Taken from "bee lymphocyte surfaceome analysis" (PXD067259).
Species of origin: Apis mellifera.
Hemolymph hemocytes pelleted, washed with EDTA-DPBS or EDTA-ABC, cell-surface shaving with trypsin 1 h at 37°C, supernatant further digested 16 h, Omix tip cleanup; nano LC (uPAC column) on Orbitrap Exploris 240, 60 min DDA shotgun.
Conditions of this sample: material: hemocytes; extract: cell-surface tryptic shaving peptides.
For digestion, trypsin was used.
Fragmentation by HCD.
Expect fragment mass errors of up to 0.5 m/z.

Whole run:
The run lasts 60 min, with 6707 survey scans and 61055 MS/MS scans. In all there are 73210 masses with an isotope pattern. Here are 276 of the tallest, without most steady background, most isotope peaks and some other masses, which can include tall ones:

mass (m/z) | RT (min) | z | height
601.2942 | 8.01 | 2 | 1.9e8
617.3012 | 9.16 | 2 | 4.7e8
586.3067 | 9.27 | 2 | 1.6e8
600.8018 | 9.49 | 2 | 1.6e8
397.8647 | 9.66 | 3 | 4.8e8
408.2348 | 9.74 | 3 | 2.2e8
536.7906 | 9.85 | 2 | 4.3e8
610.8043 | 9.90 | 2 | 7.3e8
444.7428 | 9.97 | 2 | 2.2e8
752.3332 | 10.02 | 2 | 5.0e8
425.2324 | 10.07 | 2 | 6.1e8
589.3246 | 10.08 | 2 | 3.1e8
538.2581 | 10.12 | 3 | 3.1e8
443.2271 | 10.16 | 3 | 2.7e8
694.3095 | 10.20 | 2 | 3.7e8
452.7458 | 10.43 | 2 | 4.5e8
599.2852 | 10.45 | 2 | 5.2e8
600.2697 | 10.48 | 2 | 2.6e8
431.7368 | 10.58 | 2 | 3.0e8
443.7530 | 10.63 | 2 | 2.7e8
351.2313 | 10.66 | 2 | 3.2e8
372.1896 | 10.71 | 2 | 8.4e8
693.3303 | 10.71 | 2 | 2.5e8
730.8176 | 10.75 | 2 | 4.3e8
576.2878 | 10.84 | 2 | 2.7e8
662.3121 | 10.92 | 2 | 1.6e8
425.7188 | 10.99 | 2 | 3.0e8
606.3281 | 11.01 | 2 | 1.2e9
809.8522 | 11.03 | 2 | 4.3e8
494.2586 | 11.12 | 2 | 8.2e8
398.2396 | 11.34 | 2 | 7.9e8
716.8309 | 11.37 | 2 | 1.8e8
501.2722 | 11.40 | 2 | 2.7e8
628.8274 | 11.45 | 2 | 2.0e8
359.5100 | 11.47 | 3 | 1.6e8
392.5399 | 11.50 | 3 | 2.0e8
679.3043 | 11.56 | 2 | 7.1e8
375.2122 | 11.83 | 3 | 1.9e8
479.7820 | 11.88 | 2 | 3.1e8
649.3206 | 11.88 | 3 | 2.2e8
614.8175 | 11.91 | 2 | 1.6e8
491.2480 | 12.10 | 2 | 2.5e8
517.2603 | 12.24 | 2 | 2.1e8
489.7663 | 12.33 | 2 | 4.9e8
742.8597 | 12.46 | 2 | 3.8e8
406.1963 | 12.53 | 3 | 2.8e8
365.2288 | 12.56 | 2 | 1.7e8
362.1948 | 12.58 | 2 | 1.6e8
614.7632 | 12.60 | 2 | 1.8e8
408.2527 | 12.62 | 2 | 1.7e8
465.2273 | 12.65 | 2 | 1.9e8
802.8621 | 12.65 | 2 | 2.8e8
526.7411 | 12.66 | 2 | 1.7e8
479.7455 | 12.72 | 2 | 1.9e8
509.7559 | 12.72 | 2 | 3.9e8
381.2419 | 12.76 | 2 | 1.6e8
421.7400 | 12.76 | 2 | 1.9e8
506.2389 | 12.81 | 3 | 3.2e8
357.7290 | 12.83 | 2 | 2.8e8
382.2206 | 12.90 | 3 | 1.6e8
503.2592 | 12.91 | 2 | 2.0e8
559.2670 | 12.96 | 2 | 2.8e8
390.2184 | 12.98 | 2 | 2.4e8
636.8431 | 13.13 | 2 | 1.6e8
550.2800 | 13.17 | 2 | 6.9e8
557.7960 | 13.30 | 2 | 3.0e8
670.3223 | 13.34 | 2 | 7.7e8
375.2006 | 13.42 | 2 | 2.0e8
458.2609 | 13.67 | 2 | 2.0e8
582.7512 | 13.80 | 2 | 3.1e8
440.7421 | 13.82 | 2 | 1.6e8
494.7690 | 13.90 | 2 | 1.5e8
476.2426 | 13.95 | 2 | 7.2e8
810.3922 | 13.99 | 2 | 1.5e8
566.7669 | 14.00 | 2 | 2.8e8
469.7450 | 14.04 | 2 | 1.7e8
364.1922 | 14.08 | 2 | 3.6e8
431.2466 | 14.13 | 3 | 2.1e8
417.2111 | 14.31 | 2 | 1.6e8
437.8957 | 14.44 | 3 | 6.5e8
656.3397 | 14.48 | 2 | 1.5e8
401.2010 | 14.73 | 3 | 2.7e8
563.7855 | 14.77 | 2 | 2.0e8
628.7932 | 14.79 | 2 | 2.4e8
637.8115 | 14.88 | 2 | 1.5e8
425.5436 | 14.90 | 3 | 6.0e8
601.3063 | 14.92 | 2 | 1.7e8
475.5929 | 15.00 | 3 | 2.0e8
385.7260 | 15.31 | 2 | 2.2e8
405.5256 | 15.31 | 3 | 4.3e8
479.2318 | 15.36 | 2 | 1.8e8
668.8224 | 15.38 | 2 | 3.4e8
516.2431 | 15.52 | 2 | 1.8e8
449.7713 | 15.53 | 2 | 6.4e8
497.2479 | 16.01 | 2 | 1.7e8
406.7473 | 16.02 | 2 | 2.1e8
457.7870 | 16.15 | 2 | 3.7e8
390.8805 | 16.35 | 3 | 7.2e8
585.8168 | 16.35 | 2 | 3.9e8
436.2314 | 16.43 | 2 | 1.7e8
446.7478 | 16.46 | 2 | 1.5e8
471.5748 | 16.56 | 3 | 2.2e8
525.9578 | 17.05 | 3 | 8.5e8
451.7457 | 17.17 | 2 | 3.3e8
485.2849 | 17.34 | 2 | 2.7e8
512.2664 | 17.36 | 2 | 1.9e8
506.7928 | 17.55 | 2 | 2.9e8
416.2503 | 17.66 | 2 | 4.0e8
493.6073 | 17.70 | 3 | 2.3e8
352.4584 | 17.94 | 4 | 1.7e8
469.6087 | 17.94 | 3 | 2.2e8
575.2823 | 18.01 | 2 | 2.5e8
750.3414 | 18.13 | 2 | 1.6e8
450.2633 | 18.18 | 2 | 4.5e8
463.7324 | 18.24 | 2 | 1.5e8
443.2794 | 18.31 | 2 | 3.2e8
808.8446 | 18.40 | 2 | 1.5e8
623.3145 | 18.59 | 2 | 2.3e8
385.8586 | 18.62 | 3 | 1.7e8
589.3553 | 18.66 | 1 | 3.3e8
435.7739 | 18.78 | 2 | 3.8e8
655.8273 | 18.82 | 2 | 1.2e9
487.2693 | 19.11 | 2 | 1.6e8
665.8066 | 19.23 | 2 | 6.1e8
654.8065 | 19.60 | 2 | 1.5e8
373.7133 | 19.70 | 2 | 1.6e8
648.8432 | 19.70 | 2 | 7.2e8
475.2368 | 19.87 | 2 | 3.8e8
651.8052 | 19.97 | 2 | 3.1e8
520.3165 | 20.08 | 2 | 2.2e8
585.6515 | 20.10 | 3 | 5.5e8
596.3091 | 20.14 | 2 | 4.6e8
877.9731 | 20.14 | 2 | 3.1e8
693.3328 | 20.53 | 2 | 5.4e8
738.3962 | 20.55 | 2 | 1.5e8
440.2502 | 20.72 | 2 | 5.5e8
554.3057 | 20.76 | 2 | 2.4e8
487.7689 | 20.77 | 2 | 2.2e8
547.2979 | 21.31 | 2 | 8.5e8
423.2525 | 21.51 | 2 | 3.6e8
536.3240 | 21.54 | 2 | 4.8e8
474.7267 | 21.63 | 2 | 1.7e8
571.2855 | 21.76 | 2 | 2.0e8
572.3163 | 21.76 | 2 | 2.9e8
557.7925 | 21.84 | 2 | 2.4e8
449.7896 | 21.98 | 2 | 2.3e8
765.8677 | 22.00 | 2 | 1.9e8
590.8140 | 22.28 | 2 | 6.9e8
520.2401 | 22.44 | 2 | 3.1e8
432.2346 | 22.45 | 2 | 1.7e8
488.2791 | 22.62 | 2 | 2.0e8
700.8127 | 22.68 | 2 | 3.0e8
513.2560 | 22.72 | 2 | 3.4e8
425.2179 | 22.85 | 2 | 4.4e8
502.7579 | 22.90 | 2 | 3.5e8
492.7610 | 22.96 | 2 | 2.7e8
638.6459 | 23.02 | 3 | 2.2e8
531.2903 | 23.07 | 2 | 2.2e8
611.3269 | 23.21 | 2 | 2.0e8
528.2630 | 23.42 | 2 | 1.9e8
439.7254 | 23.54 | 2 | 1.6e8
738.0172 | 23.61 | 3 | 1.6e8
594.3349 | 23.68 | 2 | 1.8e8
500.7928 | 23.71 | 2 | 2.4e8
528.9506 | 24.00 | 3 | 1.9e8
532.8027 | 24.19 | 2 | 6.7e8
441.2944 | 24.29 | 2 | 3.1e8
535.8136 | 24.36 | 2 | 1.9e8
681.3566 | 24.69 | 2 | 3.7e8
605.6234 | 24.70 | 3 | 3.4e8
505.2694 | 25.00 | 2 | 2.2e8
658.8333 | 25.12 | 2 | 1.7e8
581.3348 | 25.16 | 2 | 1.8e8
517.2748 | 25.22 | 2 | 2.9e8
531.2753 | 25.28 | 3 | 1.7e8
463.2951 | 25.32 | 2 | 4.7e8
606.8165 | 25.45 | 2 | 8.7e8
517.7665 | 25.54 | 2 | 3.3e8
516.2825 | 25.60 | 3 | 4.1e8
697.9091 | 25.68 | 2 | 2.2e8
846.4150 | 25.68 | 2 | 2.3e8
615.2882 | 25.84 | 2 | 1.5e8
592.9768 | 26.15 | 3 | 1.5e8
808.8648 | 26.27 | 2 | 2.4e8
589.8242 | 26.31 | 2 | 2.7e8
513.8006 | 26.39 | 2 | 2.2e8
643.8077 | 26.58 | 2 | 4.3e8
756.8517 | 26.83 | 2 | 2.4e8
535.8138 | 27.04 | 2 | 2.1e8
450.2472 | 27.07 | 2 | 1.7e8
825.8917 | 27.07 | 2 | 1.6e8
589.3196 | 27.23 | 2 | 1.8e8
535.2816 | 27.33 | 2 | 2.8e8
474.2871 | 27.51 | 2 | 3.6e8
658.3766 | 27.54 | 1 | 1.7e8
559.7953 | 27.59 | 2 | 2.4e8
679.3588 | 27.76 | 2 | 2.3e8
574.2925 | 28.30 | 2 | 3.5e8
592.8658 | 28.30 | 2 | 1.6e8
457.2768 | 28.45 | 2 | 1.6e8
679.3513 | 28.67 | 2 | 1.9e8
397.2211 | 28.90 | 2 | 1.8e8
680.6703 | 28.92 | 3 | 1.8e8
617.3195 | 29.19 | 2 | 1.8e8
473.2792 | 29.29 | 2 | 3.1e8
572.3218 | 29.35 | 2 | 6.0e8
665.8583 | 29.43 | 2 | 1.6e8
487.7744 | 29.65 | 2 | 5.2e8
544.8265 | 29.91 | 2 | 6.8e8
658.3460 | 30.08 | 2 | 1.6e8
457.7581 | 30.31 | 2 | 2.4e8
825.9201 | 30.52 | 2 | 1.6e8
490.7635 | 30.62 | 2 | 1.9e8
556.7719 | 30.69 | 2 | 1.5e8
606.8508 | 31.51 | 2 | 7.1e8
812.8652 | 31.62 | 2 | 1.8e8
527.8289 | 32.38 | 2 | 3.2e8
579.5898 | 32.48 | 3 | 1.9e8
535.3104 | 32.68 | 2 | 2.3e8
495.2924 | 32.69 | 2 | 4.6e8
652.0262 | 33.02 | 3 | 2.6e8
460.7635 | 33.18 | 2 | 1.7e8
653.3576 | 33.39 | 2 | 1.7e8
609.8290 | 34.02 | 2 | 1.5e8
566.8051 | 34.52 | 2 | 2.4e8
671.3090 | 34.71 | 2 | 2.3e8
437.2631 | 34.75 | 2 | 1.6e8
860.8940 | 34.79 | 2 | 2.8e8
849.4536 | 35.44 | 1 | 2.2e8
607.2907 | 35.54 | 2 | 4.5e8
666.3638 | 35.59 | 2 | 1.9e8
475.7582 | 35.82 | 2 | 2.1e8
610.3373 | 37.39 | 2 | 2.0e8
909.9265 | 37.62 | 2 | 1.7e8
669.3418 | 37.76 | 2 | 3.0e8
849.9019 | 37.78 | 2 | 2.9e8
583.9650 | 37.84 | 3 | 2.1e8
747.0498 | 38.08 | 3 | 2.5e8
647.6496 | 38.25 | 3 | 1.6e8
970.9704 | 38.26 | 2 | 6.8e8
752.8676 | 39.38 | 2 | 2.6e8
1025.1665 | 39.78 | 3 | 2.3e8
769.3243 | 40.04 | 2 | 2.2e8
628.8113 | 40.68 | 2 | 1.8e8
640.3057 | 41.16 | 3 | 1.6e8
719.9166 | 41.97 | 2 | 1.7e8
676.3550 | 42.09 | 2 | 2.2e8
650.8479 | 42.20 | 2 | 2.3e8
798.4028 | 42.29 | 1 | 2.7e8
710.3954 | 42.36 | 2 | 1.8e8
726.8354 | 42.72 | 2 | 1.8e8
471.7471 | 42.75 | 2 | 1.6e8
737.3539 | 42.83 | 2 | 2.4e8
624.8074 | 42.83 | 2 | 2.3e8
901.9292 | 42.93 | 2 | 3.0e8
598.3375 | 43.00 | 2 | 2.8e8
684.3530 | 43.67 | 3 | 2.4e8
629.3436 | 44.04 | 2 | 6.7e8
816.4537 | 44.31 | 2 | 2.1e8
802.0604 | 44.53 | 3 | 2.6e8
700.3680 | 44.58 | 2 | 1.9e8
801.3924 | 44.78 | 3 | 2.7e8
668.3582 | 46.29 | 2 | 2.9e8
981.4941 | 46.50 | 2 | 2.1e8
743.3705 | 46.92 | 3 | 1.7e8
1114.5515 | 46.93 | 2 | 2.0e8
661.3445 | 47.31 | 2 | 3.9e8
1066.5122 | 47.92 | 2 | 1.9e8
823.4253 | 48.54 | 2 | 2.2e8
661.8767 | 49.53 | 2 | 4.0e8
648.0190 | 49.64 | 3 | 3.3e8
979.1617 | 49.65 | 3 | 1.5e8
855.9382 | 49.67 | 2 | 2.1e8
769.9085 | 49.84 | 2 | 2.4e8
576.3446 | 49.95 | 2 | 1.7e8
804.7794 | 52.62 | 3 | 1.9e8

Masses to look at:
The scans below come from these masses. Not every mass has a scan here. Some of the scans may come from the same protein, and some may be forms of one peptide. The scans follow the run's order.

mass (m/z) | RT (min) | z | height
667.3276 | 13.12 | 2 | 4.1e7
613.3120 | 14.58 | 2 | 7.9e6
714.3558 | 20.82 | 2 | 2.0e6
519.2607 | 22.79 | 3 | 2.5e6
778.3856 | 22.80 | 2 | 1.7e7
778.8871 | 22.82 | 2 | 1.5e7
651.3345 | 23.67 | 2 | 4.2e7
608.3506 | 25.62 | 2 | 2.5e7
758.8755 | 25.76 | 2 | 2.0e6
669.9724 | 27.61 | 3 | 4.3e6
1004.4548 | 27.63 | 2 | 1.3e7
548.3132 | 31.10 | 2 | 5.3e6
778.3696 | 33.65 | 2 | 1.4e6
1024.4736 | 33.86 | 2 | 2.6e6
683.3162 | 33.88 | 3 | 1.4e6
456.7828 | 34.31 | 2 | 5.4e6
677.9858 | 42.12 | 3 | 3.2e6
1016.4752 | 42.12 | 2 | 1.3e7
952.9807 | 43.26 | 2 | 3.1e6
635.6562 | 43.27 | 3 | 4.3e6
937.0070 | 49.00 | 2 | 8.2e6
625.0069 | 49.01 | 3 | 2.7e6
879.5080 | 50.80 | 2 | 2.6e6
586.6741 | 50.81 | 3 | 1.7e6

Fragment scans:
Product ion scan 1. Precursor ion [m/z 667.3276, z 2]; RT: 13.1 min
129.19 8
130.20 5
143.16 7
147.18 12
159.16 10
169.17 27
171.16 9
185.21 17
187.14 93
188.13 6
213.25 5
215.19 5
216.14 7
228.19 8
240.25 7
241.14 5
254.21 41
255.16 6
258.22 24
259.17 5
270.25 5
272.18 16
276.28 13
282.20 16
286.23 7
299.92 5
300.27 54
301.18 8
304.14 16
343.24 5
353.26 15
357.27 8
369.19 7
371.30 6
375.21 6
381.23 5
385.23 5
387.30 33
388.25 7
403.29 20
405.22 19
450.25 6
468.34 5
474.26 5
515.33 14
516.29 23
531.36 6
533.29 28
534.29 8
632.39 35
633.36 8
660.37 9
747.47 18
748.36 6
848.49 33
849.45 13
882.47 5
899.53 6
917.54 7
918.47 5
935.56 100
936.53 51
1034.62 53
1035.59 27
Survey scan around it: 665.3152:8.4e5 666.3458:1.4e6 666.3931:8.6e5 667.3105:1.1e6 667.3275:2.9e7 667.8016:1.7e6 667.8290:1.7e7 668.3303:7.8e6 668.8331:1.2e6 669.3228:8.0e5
Top candidate: EGIVSTDVQEEK
Confidence in the match: 0.99
Ions assigned:
147.18	y1
276.28	y2
405.22	y3
533.29	y4
632.39	y5
747.47	y6
848.49	y7
935.56	y8
1034.62	y9
187.14	b2
300.27	b3
129.19	y1-H2O
258.22	y2-H2O
387.30	y3-H2O
515.33	y4-H2O
516.29	y4-NH3
917.54	y8-H2O
169.17	b2-H2O
282.20	b3-H2O
381.23	b4-H2O
159.16	a2
272.18	a3
371.30	a4
534.29	y4 iso1
633.36	y5 iso1
748.36	y6 iso1
849.45	y7 iso1
936.53	y8 iso1
1035.59	y9 iso1

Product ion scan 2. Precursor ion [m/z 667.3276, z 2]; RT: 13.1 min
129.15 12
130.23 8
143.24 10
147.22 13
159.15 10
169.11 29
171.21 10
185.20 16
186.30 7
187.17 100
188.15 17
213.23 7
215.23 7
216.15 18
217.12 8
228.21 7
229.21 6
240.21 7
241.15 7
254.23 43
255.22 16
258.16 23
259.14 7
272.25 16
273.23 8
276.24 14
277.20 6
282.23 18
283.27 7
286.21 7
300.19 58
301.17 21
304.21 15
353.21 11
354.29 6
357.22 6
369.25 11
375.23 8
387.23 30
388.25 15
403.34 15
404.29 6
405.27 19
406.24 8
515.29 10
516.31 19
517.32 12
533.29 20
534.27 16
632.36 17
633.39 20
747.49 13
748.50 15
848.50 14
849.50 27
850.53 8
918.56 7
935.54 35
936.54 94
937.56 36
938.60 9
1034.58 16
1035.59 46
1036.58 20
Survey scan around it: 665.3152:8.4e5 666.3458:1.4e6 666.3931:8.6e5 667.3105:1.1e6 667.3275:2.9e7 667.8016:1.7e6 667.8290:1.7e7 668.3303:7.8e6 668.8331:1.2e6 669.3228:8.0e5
Same precursor as scan 1 and at about the same time. Shared peaks include that scan's y2, y3, y4, y5, y6, y7, y8 and y9.
Top candidate: EGIVSTDVQEEK
Confidence in the match: 0.99
Ions assigned:
147.22	y1
276.24	y2
405.27	y3
533.29	y4
632.36	y5
747.49	y6
848.50	y7
935.54	y8
1034.58	y9
187.17	b2
300.19	b3
129.15	y1-H2O
258.16	y2-H2O
387.23	y3-H2O
515.29	y4-H2O
516.31	y4-NH3
918.56	y8-NH3
169.11	b2-H2O
282.23	b3-H2O
159.15	a2
272.25	a3

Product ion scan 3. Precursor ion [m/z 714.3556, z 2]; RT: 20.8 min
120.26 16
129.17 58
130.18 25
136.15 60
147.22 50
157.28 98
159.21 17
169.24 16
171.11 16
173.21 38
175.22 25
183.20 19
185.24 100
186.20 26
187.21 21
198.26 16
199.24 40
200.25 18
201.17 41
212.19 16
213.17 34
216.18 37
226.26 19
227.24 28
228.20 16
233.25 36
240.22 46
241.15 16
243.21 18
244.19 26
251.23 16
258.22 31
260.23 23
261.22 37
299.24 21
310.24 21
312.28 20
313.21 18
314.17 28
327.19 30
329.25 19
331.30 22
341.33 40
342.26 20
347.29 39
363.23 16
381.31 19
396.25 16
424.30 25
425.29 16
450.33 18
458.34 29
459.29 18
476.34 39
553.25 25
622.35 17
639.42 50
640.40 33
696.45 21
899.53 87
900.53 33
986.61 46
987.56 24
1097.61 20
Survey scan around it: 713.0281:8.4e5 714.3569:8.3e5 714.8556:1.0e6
Top candidate: LAEQSPYYESLK
Confidence in the match: 0.99
Ions assigned:
147.22	y1
260.23	y2
347.29	y3
476.34	y4
639.42	y5
899.53	y7
450.33	y7^2
986.61	y8
185.24	b2
314.17	b3
129.17	y1-H2O
243.21	y2-NH3
329.25	y3-H2O
458.34	y4-H2O
1097.61	y9-NH3
424.30	b4-H2O
157.28	a2
622.35	y5-NH3 or y10^2
136.15	imm(Y)
900.53	y7 iso1
987.56	y8 iso1

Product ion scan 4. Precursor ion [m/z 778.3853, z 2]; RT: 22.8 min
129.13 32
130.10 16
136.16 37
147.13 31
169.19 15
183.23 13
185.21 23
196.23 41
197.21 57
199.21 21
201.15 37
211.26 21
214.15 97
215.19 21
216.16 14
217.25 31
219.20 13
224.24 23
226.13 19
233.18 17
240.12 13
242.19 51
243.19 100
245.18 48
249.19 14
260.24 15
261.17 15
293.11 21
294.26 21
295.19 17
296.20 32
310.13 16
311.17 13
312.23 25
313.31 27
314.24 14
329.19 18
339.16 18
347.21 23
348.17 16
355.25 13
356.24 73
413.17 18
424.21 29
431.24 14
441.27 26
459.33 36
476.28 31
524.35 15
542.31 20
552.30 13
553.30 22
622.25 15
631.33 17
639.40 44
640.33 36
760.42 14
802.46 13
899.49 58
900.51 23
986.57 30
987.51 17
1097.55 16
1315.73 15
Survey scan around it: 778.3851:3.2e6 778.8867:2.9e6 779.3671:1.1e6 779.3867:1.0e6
Relative to scan 3, the neutral mass is about 128.06 Da heavier. The peaks in common include scan 3's y1, y2, y3, y4, y5, y7 and y8. Moved by the same mass: that scan's b2 to 313.31 (b3 here).
Top candidate: QLAEQSPYYESLK
Confidence in the match: 0.99
Ions assigned:
147.13	y1
260.24	y2
347.21	y3
476.28	y4
639.40	y5
802.46	y6
899.49	y7
986.57	y8
242.19	b2
313.31	b3
129.13	y1-H2O
243.19	y2-NH3
459.33	y4-NH3
1097.55	y9-NH3
224.24	b2-H2O
296.20	b3-NH3
424.21	b4-H2O
552.30	b5-H2O
553.30	b5-NH3
214.15	a2
542.31	a5
622.25	y10^2 or y5-NH3
136.16	imm(Y)
900.51	y7 iso1
987.51	y8 iso1

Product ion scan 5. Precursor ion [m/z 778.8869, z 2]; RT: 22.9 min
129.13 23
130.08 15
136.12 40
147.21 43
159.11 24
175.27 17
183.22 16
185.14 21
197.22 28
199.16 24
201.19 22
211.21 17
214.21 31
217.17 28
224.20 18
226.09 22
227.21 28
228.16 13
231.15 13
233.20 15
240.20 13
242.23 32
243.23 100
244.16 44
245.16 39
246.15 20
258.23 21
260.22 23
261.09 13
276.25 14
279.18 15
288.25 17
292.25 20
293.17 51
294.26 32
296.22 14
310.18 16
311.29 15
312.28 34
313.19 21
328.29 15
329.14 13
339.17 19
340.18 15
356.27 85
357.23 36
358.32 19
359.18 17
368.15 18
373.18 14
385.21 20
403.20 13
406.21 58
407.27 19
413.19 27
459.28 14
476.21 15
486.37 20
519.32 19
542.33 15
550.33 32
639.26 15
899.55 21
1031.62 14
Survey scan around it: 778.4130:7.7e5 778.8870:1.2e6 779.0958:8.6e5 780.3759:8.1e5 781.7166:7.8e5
Top candidate: QLAEQSPYYESLK isolated at M+1
Confidence in the match: 0.99
Ions assigned:
147.21	y1
260.22	y2
476.21	y4
639.26	y5
899.55	y7
242.23	b2
129.13	y1-H2O
459.28	y4-NH3
224.20	b2-H2O
296.22	b3-NH3
214.21	a2
542.33	a5
136.12	imm(Y)

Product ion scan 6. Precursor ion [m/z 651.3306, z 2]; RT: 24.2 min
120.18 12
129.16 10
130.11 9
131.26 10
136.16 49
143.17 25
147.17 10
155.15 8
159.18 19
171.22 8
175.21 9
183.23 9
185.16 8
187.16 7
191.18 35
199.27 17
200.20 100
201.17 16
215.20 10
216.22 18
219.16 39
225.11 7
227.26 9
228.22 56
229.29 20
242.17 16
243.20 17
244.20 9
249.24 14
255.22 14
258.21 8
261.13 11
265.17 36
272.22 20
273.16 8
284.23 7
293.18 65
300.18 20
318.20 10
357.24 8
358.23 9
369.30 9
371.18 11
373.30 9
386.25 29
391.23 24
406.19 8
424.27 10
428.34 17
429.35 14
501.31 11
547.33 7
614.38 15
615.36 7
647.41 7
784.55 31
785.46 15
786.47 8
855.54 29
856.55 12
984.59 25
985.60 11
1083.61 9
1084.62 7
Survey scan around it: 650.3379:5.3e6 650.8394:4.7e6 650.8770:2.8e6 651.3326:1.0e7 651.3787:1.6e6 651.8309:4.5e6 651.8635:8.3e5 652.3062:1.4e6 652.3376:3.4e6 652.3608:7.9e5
Top candidate: SMVEAGLIDNPR
Confidence in the match: 0.99
Ions assigned:
175.21	y1
272.22	y2
386.25	y3
501.31	y4
614.38	y5
784.55	y7
855.54	y8
428.34	y8^2
984.59	y9
1083.61	y10
219.16	b2
318.20	b3
255.22	y2-NH3
369.30	y3-NH3
300.18	b3-H2O
191.18	a2
547.33	a6
615.36	y5 iso1
785.46	y7 iso1
856.55	y8 iso1
985.60	y9 iso1
1084.62	y10 iso1

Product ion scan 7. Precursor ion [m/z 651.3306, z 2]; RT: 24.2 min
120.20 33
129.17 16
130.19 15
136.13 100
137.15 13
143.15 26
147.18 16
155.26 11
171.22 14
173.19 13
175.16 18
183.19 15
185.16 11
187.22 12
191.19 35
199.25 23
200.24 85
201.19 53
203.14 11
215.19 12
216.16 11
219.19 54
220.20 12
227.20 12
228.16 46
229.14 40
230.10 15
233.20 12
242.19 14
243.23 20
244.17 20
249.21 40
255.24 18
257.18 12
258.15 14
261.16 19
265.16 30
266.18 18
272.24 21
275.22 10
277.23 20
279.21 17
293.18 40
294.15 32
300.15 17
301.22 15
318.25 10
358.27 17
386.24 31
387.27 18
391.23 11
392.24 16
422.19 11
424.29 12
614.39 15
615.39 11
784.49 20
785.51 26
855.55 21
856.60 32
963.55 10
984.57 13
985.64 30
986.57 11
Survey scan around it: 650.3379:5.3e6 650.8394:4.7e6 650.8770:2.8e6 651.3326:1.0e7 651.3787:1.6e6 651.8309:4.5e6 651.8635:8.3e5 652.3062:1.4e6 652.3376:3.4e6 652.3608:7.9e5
The same precursor as scan 6 and at about the same time. Shared peaks include scan 6's b3, y1, y2, y3, y5, y7, y8 and y9.
Top candidate: SMVEAGLIDNPR
Confidence in the match: 0.99
Ions assigned:
175.16	y1
272.24	y2
386.24	y3
614.39	y5
784.49	y7
855.55	y8
984.57	y9
219.19	b2
318.25	b3
255.24	y2-NH3
300.15	b3-H2O
191.19	a2

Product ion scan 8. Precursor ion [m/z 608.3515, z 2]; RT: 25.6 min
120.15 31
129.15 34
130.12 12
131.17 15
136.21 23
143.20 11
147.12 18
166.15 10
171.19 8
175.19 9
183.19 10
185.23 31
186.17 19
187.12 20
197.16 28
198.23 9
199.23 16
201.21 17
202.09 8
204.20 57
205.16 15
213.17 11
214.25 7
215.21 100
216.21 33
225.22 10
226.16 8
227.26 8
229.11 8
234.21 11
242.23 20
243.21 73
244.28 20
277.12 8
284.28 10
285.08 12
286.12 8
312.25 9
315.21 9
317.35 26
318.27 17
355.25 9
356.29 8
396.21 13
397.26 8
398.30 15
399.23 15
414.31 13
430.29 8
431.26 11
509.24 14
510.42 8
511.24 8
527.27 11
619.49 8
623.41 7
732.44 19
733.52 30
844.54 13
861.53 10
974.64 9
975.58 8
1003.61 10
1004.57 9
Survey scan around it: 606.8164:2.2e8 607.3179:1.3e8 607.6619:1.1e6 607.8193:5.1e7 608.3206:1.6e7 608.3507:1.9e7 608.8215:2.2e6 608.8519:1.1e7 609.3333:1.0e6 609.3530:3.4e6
Top candidate: ELLQNSTLIGK
Confidence in the match: 0.95
Ions assigned:
147.12	y1
204.20	y2
317.35	y3
430.29	y4
732.44	y7
243.21	b2
356.29	b3
129.15	y1-H2O
187.12	y2-NH3
225.22	b2-H2O
215.21	a2

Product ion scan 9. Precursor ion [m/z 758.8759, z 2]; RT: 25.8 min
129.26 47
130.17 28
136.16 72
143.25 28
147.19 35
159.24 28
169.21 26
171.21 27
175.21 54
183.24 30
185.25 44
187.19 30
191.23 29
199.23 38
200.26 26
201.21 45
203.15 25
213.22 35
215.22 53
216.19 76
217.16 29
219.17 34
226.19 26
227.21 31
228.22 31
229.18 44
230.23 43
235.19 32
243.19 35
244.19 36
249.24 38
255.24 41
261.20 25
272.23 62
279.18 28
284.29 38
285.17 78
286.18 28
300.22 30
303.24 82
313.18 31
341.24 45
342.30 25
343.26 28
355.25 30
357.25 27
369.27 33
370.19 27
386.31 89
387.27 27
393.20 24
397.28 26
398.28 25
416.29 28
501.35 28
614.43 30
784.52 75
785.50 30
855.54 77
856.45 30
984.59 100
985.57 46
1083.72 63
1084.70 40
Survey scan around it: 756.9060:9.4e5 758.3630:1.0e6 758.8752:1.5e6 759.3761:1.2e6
Compared with scan 6, the neutral mass is about 215.09 Da heavier. Shared peaks include scan 6's y2, y3, y4, y5, y7, y8, y9 and y10.
Top candidate: TNSMVEAGLIDNPR
Confidence in the match: 0.99
Ions assigned:
175.21	y1
272.23	y2
386.31	y3
501.35	y4
614.43	y5
784.52	y7
855.54	y8
984.59	y9
1083.72	y10
216.19	b2
303.24	b3
285.17	b3-H2O
416.29	b4-H2O
387.27	y3 iso1
785.50	y7 iso1
856.45	y8 iso1
985.57	y9 iso1
1084.70	y10 iso1

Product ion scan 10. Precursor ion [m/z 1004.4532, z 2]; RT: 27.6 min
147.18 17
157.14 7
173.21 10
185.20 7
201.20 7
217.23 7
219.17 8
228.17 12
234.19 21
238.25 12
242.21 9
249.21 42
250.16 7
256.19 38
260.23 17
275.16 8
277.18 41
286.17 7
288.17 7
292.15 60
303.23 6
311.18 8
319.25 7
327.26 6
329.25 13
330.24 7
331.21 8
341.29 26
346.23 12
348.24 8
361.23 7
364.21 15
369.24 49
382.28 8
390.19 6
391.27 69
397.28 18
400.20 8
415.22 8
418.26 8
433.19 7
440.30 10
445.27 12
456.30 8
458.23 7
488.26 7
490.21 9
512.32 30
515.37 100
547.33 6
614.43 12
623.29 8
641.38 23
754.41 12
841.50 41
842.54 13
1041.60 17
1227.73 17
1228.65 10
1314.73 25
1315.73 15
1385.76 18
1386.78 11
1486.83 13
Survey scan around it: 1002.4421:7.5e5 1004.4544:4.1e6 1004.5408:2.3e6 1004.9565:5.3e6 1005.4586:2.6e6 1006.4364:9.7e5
Top candidate: FESSATASGESISLEDYSK
Confidence in the match: 0.99
Ions assigned:
147.18	y1
234.19	y2
397.28	y3
512.32	y4
641.38	y5
754.41	y6
841.50	y7
1041.60	y9
1227.73	y11
614.43	y11^2
1314.73	y12
1385.76	y13
1486.83	y14
277.18	b2
364.21	b3
623.29	b6
217.23	y2-NH3
346.23	b3-H2O
433.19	b4-H2O
249.21	a2
842.54	y7 iso1
1228.65	y11 iso1
1315.73	y12 iso1
1386.78	y13 iso1

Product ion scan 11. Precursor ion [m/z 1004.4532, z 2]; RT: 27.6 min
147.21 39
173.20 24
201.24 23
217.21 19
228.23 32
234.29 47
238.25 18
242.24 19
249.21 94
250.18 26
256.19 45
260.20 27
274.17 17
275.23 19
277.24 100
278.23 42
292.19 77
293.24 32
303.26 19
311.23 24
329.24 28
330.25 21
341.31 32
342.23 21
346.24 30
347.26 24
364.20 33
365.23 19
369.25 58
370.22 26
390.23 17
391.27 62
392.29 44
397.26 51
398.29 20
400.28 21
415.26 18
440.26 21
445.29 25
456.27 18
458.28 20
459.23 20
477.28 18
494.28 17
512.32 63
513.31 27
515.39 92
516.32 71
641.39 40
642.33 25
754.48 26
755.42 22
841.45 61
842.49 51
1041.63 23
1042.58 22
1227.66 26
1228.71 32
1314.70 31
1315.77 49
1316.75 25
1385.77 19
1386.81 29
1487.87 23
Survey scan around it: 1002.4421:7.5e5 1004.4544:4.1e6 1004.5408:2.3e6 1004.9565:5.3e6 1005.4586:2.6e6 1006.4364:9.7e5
Same precursor as scan 10 and at about the same time. Shared peaks include that scan's y4, y5, y6, y7, y9, y11, y12 and y13.
Top candidate: FESSATASGESISLEDYSK
Confidence in the match: 0.99
Ions assigned:
147.21	y1
234.29	y2
397.26	y3
512.32	y4
641.39	y5
754.48	y6
841.45	y7
1041.63	y9
1227.66	y11
1314.70	y12
1385.77	y13
277.24	b2
364.20	b3
217.21	y2-NH3
260.20	b2-NH3
346.24	b3-H2O
249.21	a2
494.28	a5 or y4-H2O
513.31	y4 iso1

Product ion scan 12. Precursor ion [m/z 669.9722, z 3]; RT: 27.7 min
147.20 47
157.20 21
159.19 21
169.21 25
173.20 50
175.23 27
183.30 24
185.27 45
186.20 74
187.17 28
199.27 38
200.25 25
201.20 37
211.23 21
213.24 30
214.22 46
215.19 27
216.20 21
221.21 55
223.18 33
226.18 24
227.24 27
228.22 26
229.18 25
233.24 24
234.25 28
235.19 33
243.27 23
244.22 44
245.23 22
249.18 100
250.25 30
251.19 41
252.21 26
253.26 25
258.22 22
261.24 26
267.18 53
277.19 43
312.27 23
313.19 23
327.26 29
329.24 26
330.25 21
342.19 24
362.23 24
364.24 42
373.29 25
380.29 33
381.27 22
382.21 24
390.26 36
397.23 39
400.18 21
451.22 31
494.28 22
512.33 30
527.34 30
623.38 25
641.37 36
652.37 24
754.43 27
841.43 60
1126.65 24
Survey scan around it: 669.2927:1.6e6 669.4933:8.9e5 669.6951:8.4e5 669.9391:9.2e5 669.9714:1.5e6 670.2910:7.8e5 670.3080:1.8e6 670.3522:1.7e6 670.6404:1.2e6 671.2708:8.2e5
Same neutral mass as scan 10, in a different charge state and at about the same time. Recurring here: scan 10's b6, y1, y2, y3, y4, y5, y6 and y7.
Top candidate: FESSATASGESISLEDYSK
Confidence in the match: 0.99
Ions assigned:
147.20	y1
234.25	y2
397.23	y3
199.27	y3^2
512.33	y4
641.37	y5
754.43	y6
841.43	y7
277.19	b2
364.24	b3
451.22	b4
623.38	b6
249.18	a2
494.28	y4-H2O or a5

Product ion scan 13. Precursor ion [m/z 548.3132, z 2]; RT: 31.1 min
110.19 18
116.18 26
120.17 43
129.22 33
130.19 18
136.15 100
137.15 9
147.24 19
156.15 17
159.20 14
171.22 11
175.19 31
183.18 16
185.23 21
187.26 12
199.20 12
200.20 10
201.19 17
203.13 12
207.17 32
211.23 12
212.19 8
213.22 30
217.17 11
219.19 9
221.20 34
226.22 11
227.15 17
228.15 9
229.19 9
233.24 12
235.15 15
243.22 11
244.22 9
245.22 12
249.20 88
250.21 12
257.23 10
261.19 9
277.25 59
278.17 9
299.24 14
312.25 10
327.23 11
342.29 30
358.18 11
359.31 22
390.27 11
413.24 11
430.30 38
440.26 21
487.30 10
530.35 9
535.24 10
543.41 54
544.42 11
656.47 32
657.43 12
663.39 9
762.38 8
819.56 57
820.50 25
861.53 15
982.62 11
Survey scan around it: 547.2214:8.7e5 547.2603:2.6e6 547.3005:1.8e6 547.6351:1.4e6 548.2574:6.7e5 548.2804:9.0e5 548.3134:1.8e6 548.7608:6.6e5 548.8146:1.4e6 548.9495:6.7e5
Top candidate: IYYLLAPSR
Confidence in the match: 0.99
Ions assigned:
175.19	y1
359.31	y3
430.30	y4
543.41	y5
656.47	y6
819.56	y7
982.62	y8
277.25	b2
440.26	b3
245.22	y2-NH3
342.29	y3-NH3
413.24	y4-NH3
249.20	a2
136.15	imm(Y)
544.42	y5 iso1
657.43	y6 iso1
820.50	y7 iso1

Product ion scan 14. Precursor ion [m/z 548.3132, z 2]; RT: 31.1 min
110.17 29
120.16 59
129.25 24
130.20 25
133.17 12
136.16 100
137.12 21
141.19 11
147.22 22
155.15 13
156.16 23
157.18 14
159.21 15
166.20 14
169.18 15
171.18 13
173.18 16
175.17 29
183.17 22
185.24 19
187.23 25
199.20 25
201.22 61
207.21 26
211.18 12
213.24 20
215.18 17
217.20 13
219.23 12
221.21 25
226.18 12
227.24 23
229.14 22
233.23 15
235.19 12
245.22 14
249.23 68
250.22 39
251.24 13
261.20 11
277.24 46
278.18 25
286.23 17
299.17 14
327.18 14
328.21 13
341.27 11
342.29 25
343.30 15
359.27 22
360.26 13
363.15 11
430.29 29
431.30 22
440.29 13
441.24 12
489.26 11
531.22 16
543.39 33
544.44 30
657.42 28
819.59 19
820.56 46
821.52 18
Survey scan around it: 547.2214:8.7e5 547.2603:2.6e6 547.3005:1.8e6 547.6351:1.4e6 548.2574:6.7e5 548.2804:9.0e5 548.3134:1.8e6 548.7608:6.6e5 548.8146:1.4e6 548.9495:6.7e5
The same precursor as scan 13 and at about the same time. Recurring here: scan 13's b2, b3, y1, y3, y4, y5 and y7.
Top candidate: IYYLLAPSR
Confidence in the match: 0.98
Ions assigned:
175.17	y1
359.27	y3
430.29	y4
543.39	y5
819.59	y7
277.24	b2
440.29	b3
341.27	y3-H2O
249.23	a2
136.16	imm(Y)

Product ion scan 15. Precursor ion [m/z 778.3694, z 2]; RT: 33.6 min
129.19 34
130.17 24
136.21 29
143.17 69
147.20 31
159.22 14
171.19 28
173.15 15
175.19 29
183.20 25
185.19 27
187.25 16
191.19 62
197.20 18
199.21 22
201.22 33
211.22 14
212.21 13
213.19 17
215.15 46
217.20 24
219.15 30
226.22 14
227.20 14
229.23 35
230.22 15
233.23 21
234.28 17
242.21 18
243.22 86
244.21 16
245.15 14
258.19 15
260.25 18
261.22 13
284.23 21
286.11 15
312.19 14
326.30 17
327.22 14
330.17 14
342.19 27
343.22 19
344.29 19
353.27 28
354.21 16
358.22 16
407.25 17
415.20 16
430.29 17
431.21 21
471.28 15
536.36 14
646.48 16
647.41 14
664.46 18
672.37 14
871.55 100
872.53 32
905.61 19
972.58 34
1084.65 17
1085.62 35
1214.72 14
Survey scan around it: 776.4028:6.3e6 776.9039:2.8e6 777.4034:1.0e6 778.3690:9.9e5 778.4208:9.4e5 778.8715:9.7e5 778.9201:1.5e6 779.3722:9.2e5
Top candidate: SMTDSELQQEFLK
Confidence in the match: 0.99
Ions assigned:
147.20	y1
260.25	y2
407.25	y3
536.36	y4
664.46	y5
905.61	y7
219.15	b2
129.19	y1-H2O
242.21	y2-H2O
243.22	y2-NH3
201.22	b2-H2O
191.19	a2

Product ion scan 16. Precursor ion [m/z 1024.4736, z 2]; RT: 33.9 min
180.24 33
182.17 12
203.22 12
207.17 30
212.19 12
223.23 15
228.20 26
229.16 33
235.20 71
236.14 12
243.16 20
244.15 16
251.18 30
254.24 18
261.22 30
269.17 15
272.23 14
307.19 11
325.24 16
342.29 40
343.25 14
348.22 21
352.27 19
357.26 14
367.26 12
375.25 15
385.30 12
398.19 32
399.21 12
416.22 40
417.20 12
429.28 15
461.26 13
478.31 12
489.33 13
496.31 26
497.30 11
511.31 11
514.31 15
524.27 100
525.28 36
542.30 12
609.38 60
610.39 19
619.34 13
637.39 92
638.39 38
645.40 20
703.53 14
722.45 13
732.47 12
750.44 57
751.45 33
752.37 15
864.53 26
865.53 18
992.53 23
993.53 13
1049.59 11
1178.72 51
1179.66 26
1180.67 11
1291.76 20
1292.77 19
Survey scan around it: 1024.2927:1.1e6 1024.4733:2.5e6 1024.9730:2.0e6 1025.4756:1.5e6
Top candidate: SDSPHIINQGEINNLM(+15.99)SY
Confidence in the match: 0.99
Ions assigned:
182.17	y1
269.17	y2
416.22	y3
203.22	b2
524.27	b5
637.39	b6
750.44	b7
864.53	b8
992.53	b9
1049.59	b10
1178.72	b11
1291.76	b12
703.53	b13^2
251.18	y2-H2O
398.19	y3-H2O
511.31	y4-H2O
272.23	b3-H2O
619.34	b6-H2O
732.47	b7-H2O
496.31	a5
609.38	a6
722.45	a7
399.21	y3-H2O iso1
417.20	y3 iso1
525.28	b5 iso1
638.39	b6 iso1
751.45	b7 iso1
865.53	b8 iso1
993.53	b9 iso1
1179.66	b11 iso1
1292.77	b12 iso1

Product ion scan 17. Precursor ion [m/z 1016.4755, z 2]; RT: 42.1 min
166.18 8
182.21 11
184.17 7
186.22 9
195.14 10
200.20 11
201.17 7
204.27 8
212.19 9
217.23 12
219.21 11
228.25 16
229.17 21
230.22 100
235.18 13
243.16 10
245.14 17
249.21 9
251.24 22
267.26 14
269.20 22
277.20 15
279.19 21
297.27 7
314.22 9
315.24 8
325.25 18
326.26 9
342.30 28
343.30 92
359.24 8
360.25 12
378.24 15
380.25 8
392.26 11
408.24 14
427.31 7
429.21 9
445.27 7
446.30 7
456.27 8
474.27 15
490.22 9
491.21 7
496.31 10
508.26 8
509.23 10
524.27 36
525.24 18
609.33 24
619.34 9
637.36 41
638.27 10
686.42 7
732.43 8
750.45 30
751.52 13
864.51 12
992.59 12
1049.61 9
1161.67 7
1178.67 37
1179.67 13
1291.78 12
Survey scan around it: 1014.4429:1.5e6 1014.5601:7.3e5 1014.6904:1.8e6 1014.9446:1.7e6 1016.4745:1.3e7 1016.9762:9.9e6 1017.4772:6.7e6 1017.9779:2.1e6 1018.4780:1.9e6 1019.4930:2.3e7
Relative to scan 16, this peptide measures about 16.00 Da lighter. Shared peaks include scan 16's b7, b8, b9, b10, b11, b12, y1 and y2.
Top candidate: SDSPHIINQGEINNLMSY
Confidence in the match: 0.99
Ions assigned:
182.21	y1
269.20	y2
524.27	b5
637.36	b6
750.45	b7
864.51	b8
992.59	b9
1049.61	b10
1178.67	b11
1291.78	b12
251.24	y2-H2O
619.34	b6-H2O
732.43	b7-H2O
1161.67	b11-NH3
359.24	a4
496.31	a5
609.33	a6 or y5-H2O
638.27	b6 iso1
751.52	b7 iso1
1179.67	b11 iso1

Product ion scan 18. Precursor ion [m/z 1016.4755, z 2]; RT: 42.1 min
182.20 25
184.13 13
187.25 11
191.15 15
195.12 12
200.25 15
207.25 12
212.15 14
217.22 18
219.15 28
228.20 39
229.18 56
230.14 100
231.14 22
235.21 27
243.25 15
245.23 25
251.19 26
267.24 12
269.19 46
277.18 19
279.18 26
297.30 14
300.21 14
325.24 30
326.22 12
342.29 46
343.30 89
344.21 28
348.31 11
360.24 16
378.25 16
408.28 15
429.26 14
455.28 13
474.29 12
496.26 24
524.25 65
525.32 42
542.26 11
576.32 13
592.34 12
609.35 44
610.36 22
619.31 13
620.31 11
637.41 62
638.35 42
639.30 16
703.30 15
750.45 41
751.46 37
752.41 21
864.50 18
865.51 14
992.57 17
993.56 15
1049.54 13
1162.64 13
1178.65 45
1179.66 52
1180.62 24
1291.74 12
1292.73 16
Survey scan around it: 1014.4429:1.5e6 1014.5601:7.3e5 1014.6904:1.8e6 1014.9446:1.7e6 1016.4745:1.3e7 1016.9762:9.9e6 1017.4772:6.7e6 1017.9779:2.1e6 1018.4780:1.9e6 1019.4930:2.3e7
The same precursor as scan 17 and at about the same time. Shared peaks include that scan's b7, b8, b9, b10, b11, b12, y1 and y2.
Top candidate: SDSPHIINQGEINNLMSY
Confidence in the match: 0.99
Ions assigned:
182.20	y1
269.19	y2
524.25	b5
637.41	b6
750.45	b7
864.50	b8
992.57	b9
1049.54	b10
1178.65	b11
1291.74	b12
251.19	y2-H2O
619.31	b6-H2O
496.26	a5
609.35	a6 or y5-H2O

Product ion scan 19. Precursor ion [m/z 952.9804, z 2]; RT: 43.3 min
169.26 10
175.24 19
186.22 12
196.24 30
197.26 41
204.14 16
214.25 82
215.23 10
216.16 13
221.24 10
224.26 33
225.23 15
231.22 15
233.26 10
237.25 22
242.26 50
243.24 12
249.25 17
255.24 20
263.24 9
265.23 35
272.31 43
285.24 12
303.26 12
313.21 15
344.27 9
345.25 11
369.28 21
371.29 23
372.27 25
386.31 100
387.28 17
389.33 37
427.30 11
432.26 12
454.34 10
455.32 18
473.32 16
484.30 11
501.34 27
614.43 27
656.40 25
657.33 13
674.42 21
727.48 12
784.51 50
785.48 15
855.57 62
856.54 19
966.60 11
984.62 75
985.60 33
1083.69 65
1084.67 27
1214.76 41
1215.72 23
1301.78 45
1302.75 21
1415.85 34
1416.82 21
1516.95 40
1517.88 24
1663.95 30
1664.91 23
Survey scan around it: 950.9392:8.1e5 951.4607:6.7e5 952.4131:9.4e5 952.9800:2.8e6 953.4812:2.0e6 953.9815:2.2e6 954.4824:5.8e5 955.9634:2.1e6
Relative to scan 9, this peptide measures about 388.21 Da heavier. Shared peaks include that scan's y2, y3, y4, y5, y7, y8, y9 and y10.
Top candidate: QLFTNSMVEAGLIDNPR
Confidence in the match: 0.99
Ions assigned:
175.24	y1
272.31	y2
386.31	y3
501.34	y4
614.43	y5
727.48	y6
784.51	y7
855.57	y8
984.62	y9
1083.69	y10
1214.76	y11
1301.78	y12
1415.85	y13
1516.95	y14
1663.95	y15
242.26	b2
389.33	b3
255.24	y2-NH3
369.28	y3-NH3
484.30	y4-NH3
966.60	y9-H2O
224.26	b2-H2O
371.29	b3-H2O
372.27	b3-NH3
473.32	b4-NH3
674.42	b6-NH3
214.25	a2
387.28	y3 iso1
785.48	y7 iso1
856.54	y8 iso1
985.60	y9 iso1
1084.67	y10 iso1
1215.72	y11 iso1
1302.75	y12 iso1
1416.82	y13 iso1
1517.88	y14 iso1
1664.91	y15 iso1

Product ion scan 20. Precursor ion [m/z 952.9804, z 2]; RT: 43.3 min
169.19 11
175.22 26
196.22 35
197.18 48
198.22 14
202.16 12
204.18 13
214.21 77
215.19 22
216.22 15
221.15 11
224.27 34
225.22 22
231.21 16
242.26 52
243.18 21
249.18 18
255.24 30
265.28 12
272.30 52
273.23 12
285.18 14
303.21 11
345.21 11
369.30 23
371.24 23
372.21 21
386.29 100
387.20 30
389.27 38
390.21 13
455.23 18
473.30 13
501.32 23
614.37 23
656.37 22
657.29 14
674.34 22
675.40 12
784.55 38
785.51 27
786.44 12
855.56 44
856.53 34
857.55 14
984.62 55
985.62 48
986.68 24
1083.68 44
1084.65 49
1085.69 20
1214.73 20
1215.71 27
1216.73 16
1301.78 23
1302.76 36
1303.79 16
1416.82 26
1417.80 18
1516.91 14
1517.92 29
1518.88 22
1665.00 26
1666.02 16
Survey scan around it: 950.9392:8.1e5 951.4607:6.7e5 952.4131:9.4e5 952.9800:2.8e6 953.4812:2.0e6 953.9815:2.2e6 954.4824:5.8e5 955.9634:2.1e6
Same precursor as scan 19 and at about the same time. The peaks in common include scan 19's y5, y7, y8, y9, y10, y11, y12 and y14.
Top candidate: QLFTNSMVEAGLIDNPR
Confidence in the match: 0.99
Ions assigned:
175.22	y1
272.30	y2
386.29	y3
501.32	y4
614.37	y5
784.55	y7
855.56	y8
984.62	y9
1083.68	y10
1214.73	y11
1301.78	y12
1516.91	y14
242.26	b2
389.27	b3
255.24	y2-NH3
369.30	y3-NH3
224.27	b2-H2O
371.24	b3-H2O
473.30	b4-NH3
674.34	b6-NH3
214.21	a2
387.20	y3 iso1
390.21	b3 iso1
675.40	b6-NH3 iso1

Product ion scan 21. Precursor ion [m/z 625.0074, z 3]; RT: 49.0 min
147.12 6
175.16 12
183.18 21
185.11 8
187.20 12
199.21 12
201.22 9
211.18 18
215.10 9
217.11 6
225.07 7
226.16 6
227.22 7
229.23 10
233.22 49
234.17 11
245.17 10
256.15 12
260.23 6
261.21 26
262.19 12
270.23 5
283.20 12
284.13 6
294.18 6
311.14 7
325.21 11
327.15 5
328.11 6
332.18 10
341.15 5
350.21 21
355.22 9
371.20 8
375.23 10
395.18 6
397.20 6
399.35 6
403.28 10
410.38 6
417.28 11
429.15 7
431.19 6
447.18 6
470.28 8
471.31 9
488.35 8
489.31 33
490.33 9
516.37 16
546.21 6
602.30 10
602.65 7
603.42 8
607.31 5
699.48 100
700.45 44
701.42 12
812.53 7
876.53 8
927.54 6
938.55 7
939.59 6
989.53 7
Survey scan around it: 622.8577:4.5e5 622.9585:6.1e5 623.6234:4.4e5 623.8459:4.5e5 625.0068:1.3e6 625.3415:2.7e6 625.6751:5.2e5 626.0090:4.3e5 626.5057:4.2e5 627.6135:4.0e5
Top candidate: FIVGVVDSEDIPLNLSR
Confidence in the match: 0.99
Ions assigned:
175.16	y1
262.19	y2
375.23	y3
489.31	y4
602.30	y5
699.48	y6
350.21	y6^2
812.53	y7
927.54	y8
261.21	b2
417.28	b4
516.37	b5
471.31	y4-H2O
399.35	b4-H2O
233.22	a2
332.18	a3
488.35	a5
245.17	y2-NH3 or y4^2
490.33	y4 iso1
700.45	y6 iso1

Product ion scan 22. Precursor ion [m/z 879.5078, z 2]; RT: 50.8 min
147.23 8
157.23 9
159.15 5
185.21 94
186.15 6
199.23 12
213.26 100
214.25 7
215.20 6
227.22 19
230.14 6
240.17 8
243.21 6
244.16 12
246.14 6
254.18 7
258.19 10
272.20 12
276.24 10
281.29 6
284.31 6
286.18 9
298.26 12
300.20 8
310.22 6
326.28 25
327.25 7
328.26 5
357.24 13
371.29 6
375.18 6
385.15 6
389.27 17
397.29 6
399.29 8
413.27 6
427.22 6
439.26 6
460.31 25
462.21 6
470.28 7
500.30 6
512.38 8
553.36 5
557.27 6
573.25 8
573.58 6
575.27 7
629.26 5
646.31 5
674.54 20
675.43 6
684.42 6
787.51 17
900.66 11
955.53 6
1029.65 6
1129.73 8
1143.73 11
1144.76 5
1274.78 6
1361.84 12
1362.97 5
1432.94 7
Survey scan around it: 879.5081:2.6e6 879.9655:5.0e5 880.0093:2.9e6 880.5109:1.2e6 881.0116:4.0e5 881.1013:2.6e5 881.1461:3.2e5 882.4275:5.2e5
Top candidate: VLLASMNELLTLALEK
Confidence in the match: 0.99
Ions assigned:
147.23	y1
276.24	y2
389.27	y3
460.31	y4
573.58	y5
674.54	y6
787.51	y7
900.66	y8
1029.65	y9
1143.73	y10
1274.78	y11
1361.84	y12
1432.94	y13
213.26	b2
326.28	b3
397.29	b4
258.19	y2-H2O
371.29	y3-H2O
185.21	a2
298.26	a3
675.43	y6 iso1
1144.76	y10 iso1
1362.97	y12 iso1

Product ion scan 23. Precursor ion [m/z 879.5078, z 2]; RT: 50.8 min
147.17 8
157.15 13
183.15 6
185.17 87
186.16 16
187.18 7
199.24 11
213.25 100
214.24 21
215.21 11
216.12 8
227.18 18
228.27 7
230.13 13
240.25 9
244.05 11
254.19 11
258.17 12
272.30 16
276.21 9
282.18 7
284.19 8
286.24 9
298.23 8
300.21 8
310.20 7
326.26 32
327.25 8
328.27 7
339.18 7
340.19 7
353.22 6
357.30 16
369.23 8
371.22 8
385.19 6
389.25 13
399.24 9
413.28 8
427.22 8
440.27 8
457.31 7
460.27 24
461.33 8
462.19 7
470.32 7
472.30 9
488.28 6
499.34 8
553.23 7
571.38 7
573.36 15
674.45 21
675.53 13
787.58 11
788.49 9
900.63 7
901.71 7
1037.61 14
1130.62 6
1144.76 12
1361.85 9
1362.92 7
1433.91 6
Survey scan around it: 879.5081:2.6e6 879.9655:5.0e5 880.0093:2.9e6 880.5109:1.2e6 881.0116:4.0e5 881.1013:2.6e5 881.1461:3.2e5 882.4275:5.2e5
The same precursor as scan 22 and at about the same time. The peaks in common include scan 22's y2, y3, y4, y5, y6, y7, y8 and y12.
Top candidate: VLLASMNELLTLALEK
Confidence in the match: 0.99
Ions assigned:
147.17	y1
276.21	y2
389.25	y3
460.27	y4
573.36	y5
674.45	y6
787.58	y7
900.63	y8
1361.85	y12
213.25	b2
326.26	b3
258.17	y2-H2O
371.22	y3-H2O
185.17	a2
298.23	a3
369.23	a4
461.33	y4 iso1
1362.92	y12 iso1

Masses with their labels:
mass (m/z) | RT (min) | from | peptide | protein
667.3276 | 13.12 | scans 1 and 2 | EGIVSTDVQEEK | Heat shock protein 75 kDa, mitochondrial (A0A7M7RA97)
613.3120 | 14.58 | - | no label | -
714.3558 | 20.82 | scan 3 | LAEQSPYYESLK | Heat shock protein 75 kDa, mitochondrial (A0A7M7RA97)
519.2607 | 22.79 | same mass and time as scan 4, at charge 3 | QLAEQSPYYESLK | Heat shock protein 75 kDa, mitochondrial (A0A7M7RA97)
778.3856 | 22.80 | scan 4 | QLAEQSPYYESLK | Heat shock protein 75 kDa, mitochondrial (A0A7M7RA97)
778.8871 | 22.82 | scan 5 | QLAEQSPYYESLK isolated at M+1 | Heat shock protein 75 kDa, mitochondrial (A0A7M7RA97)
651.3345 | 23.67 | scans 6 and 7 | SMVEAGLIDNPR | Heat shock protein 75 kDa, mitochondrial (A0A7M7RA97)
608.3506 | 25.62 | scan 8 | ELLQNSTLIGK | Heat shock protein 75 kDa, mitochondrial (A0A7M7RA97)
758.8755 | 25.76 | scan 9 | TNSMVEAGLIDNPR | Heat shock protein 75 kDa, mitochondrial (A0A7M7RA97)
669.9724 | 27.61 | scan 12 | FESSATASGESISLEDYSK | Heat shock protein 75 kDa, mitochondrial (A0A7M7RA97)
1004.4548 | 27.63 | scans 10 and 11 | FESSATASGESISLEDYSK | Heat shock protein 75 kDa, mitochondrial (A0A7M7RA97)
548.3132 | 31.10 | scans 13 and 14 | IYYLLAPSR | Heat shock protein 75 kDa, mitochondrial (A0A7M7RA97)
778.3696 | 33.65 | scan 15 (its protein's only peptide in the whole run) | SMTDSELQQEFLK | RNA-binding protein 45 isoform X1 (A0A7M7GWX6) (rests on one peptide)
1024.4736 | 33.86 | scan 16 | SDSPHIINQGEINNLM(+15.99)SY | Heat shock protein 75 kDa, mitochondrial (A0A7M7RA97)
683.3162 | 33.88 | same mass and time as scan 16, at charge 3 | SDSPHIINQGEINNLM(+15.99)SY | Heat shock protein 75 kDa, mitochondrial (A0A7M7RA97)
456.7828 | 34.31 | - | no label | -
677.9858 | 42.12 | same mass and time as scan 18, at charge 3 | SDSPHIINQGEINNLMSY | Heat shock protein 75 kDa, mitochondrial (A0A7M7RA97)
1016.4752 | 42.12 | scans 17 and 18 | SDSPHIINQGEINNLMSY | Heat shock protein 75 kDa, mitochondrial (A0A7M7RA97)
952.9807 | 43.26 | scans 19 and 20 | QLFTNSMVEAGLIDNPR | Heat shock protein 75 kDa, mitochondrial (A0A7M7RA97)
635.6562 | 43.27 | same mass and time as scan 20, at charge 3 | QLFTNSMVEAGLIDNPR | Heat shock protein 75 kDa, mitochondrial (A0A7M7RA97)
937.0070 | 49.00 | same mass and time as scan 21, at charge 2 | FIVGVVDSEDIPLNLSR | Heat shock protein 75 kDa, mitochondrial (A0A7M7RA97)
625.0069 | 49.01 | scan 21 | FIVGVVDSEDIPLNLSR | Heat shock protein 75 kDa, mitochondrial (A0A7M7RA97)
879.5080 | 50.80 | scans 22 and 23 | VLLASMNELLTLALEK | Heat shock protein 75 kDa, mitochondrial (A0A7M7RA97)
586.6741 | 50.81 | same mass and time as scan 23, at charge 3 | VLLASMNELLTLALEK | Heat shock protein 75 kDa, mitochondrial (A0A7M7RA97)

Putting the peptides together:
- Scans 1, 2, 3, 4, 5, 6, 7, 8, 9, 10, 11, 12, 13, 14, 16, 17, 18, 19, 20, 21, 22 and 23: 12 peptides of Heat shock protein 75 kDa, mitochondrial (LOC550968, A0A7M7RA97). These scans cover residues 382-409, 446-457, 466-484, 493-514, 557-574 and 660-692 of its 693 residues.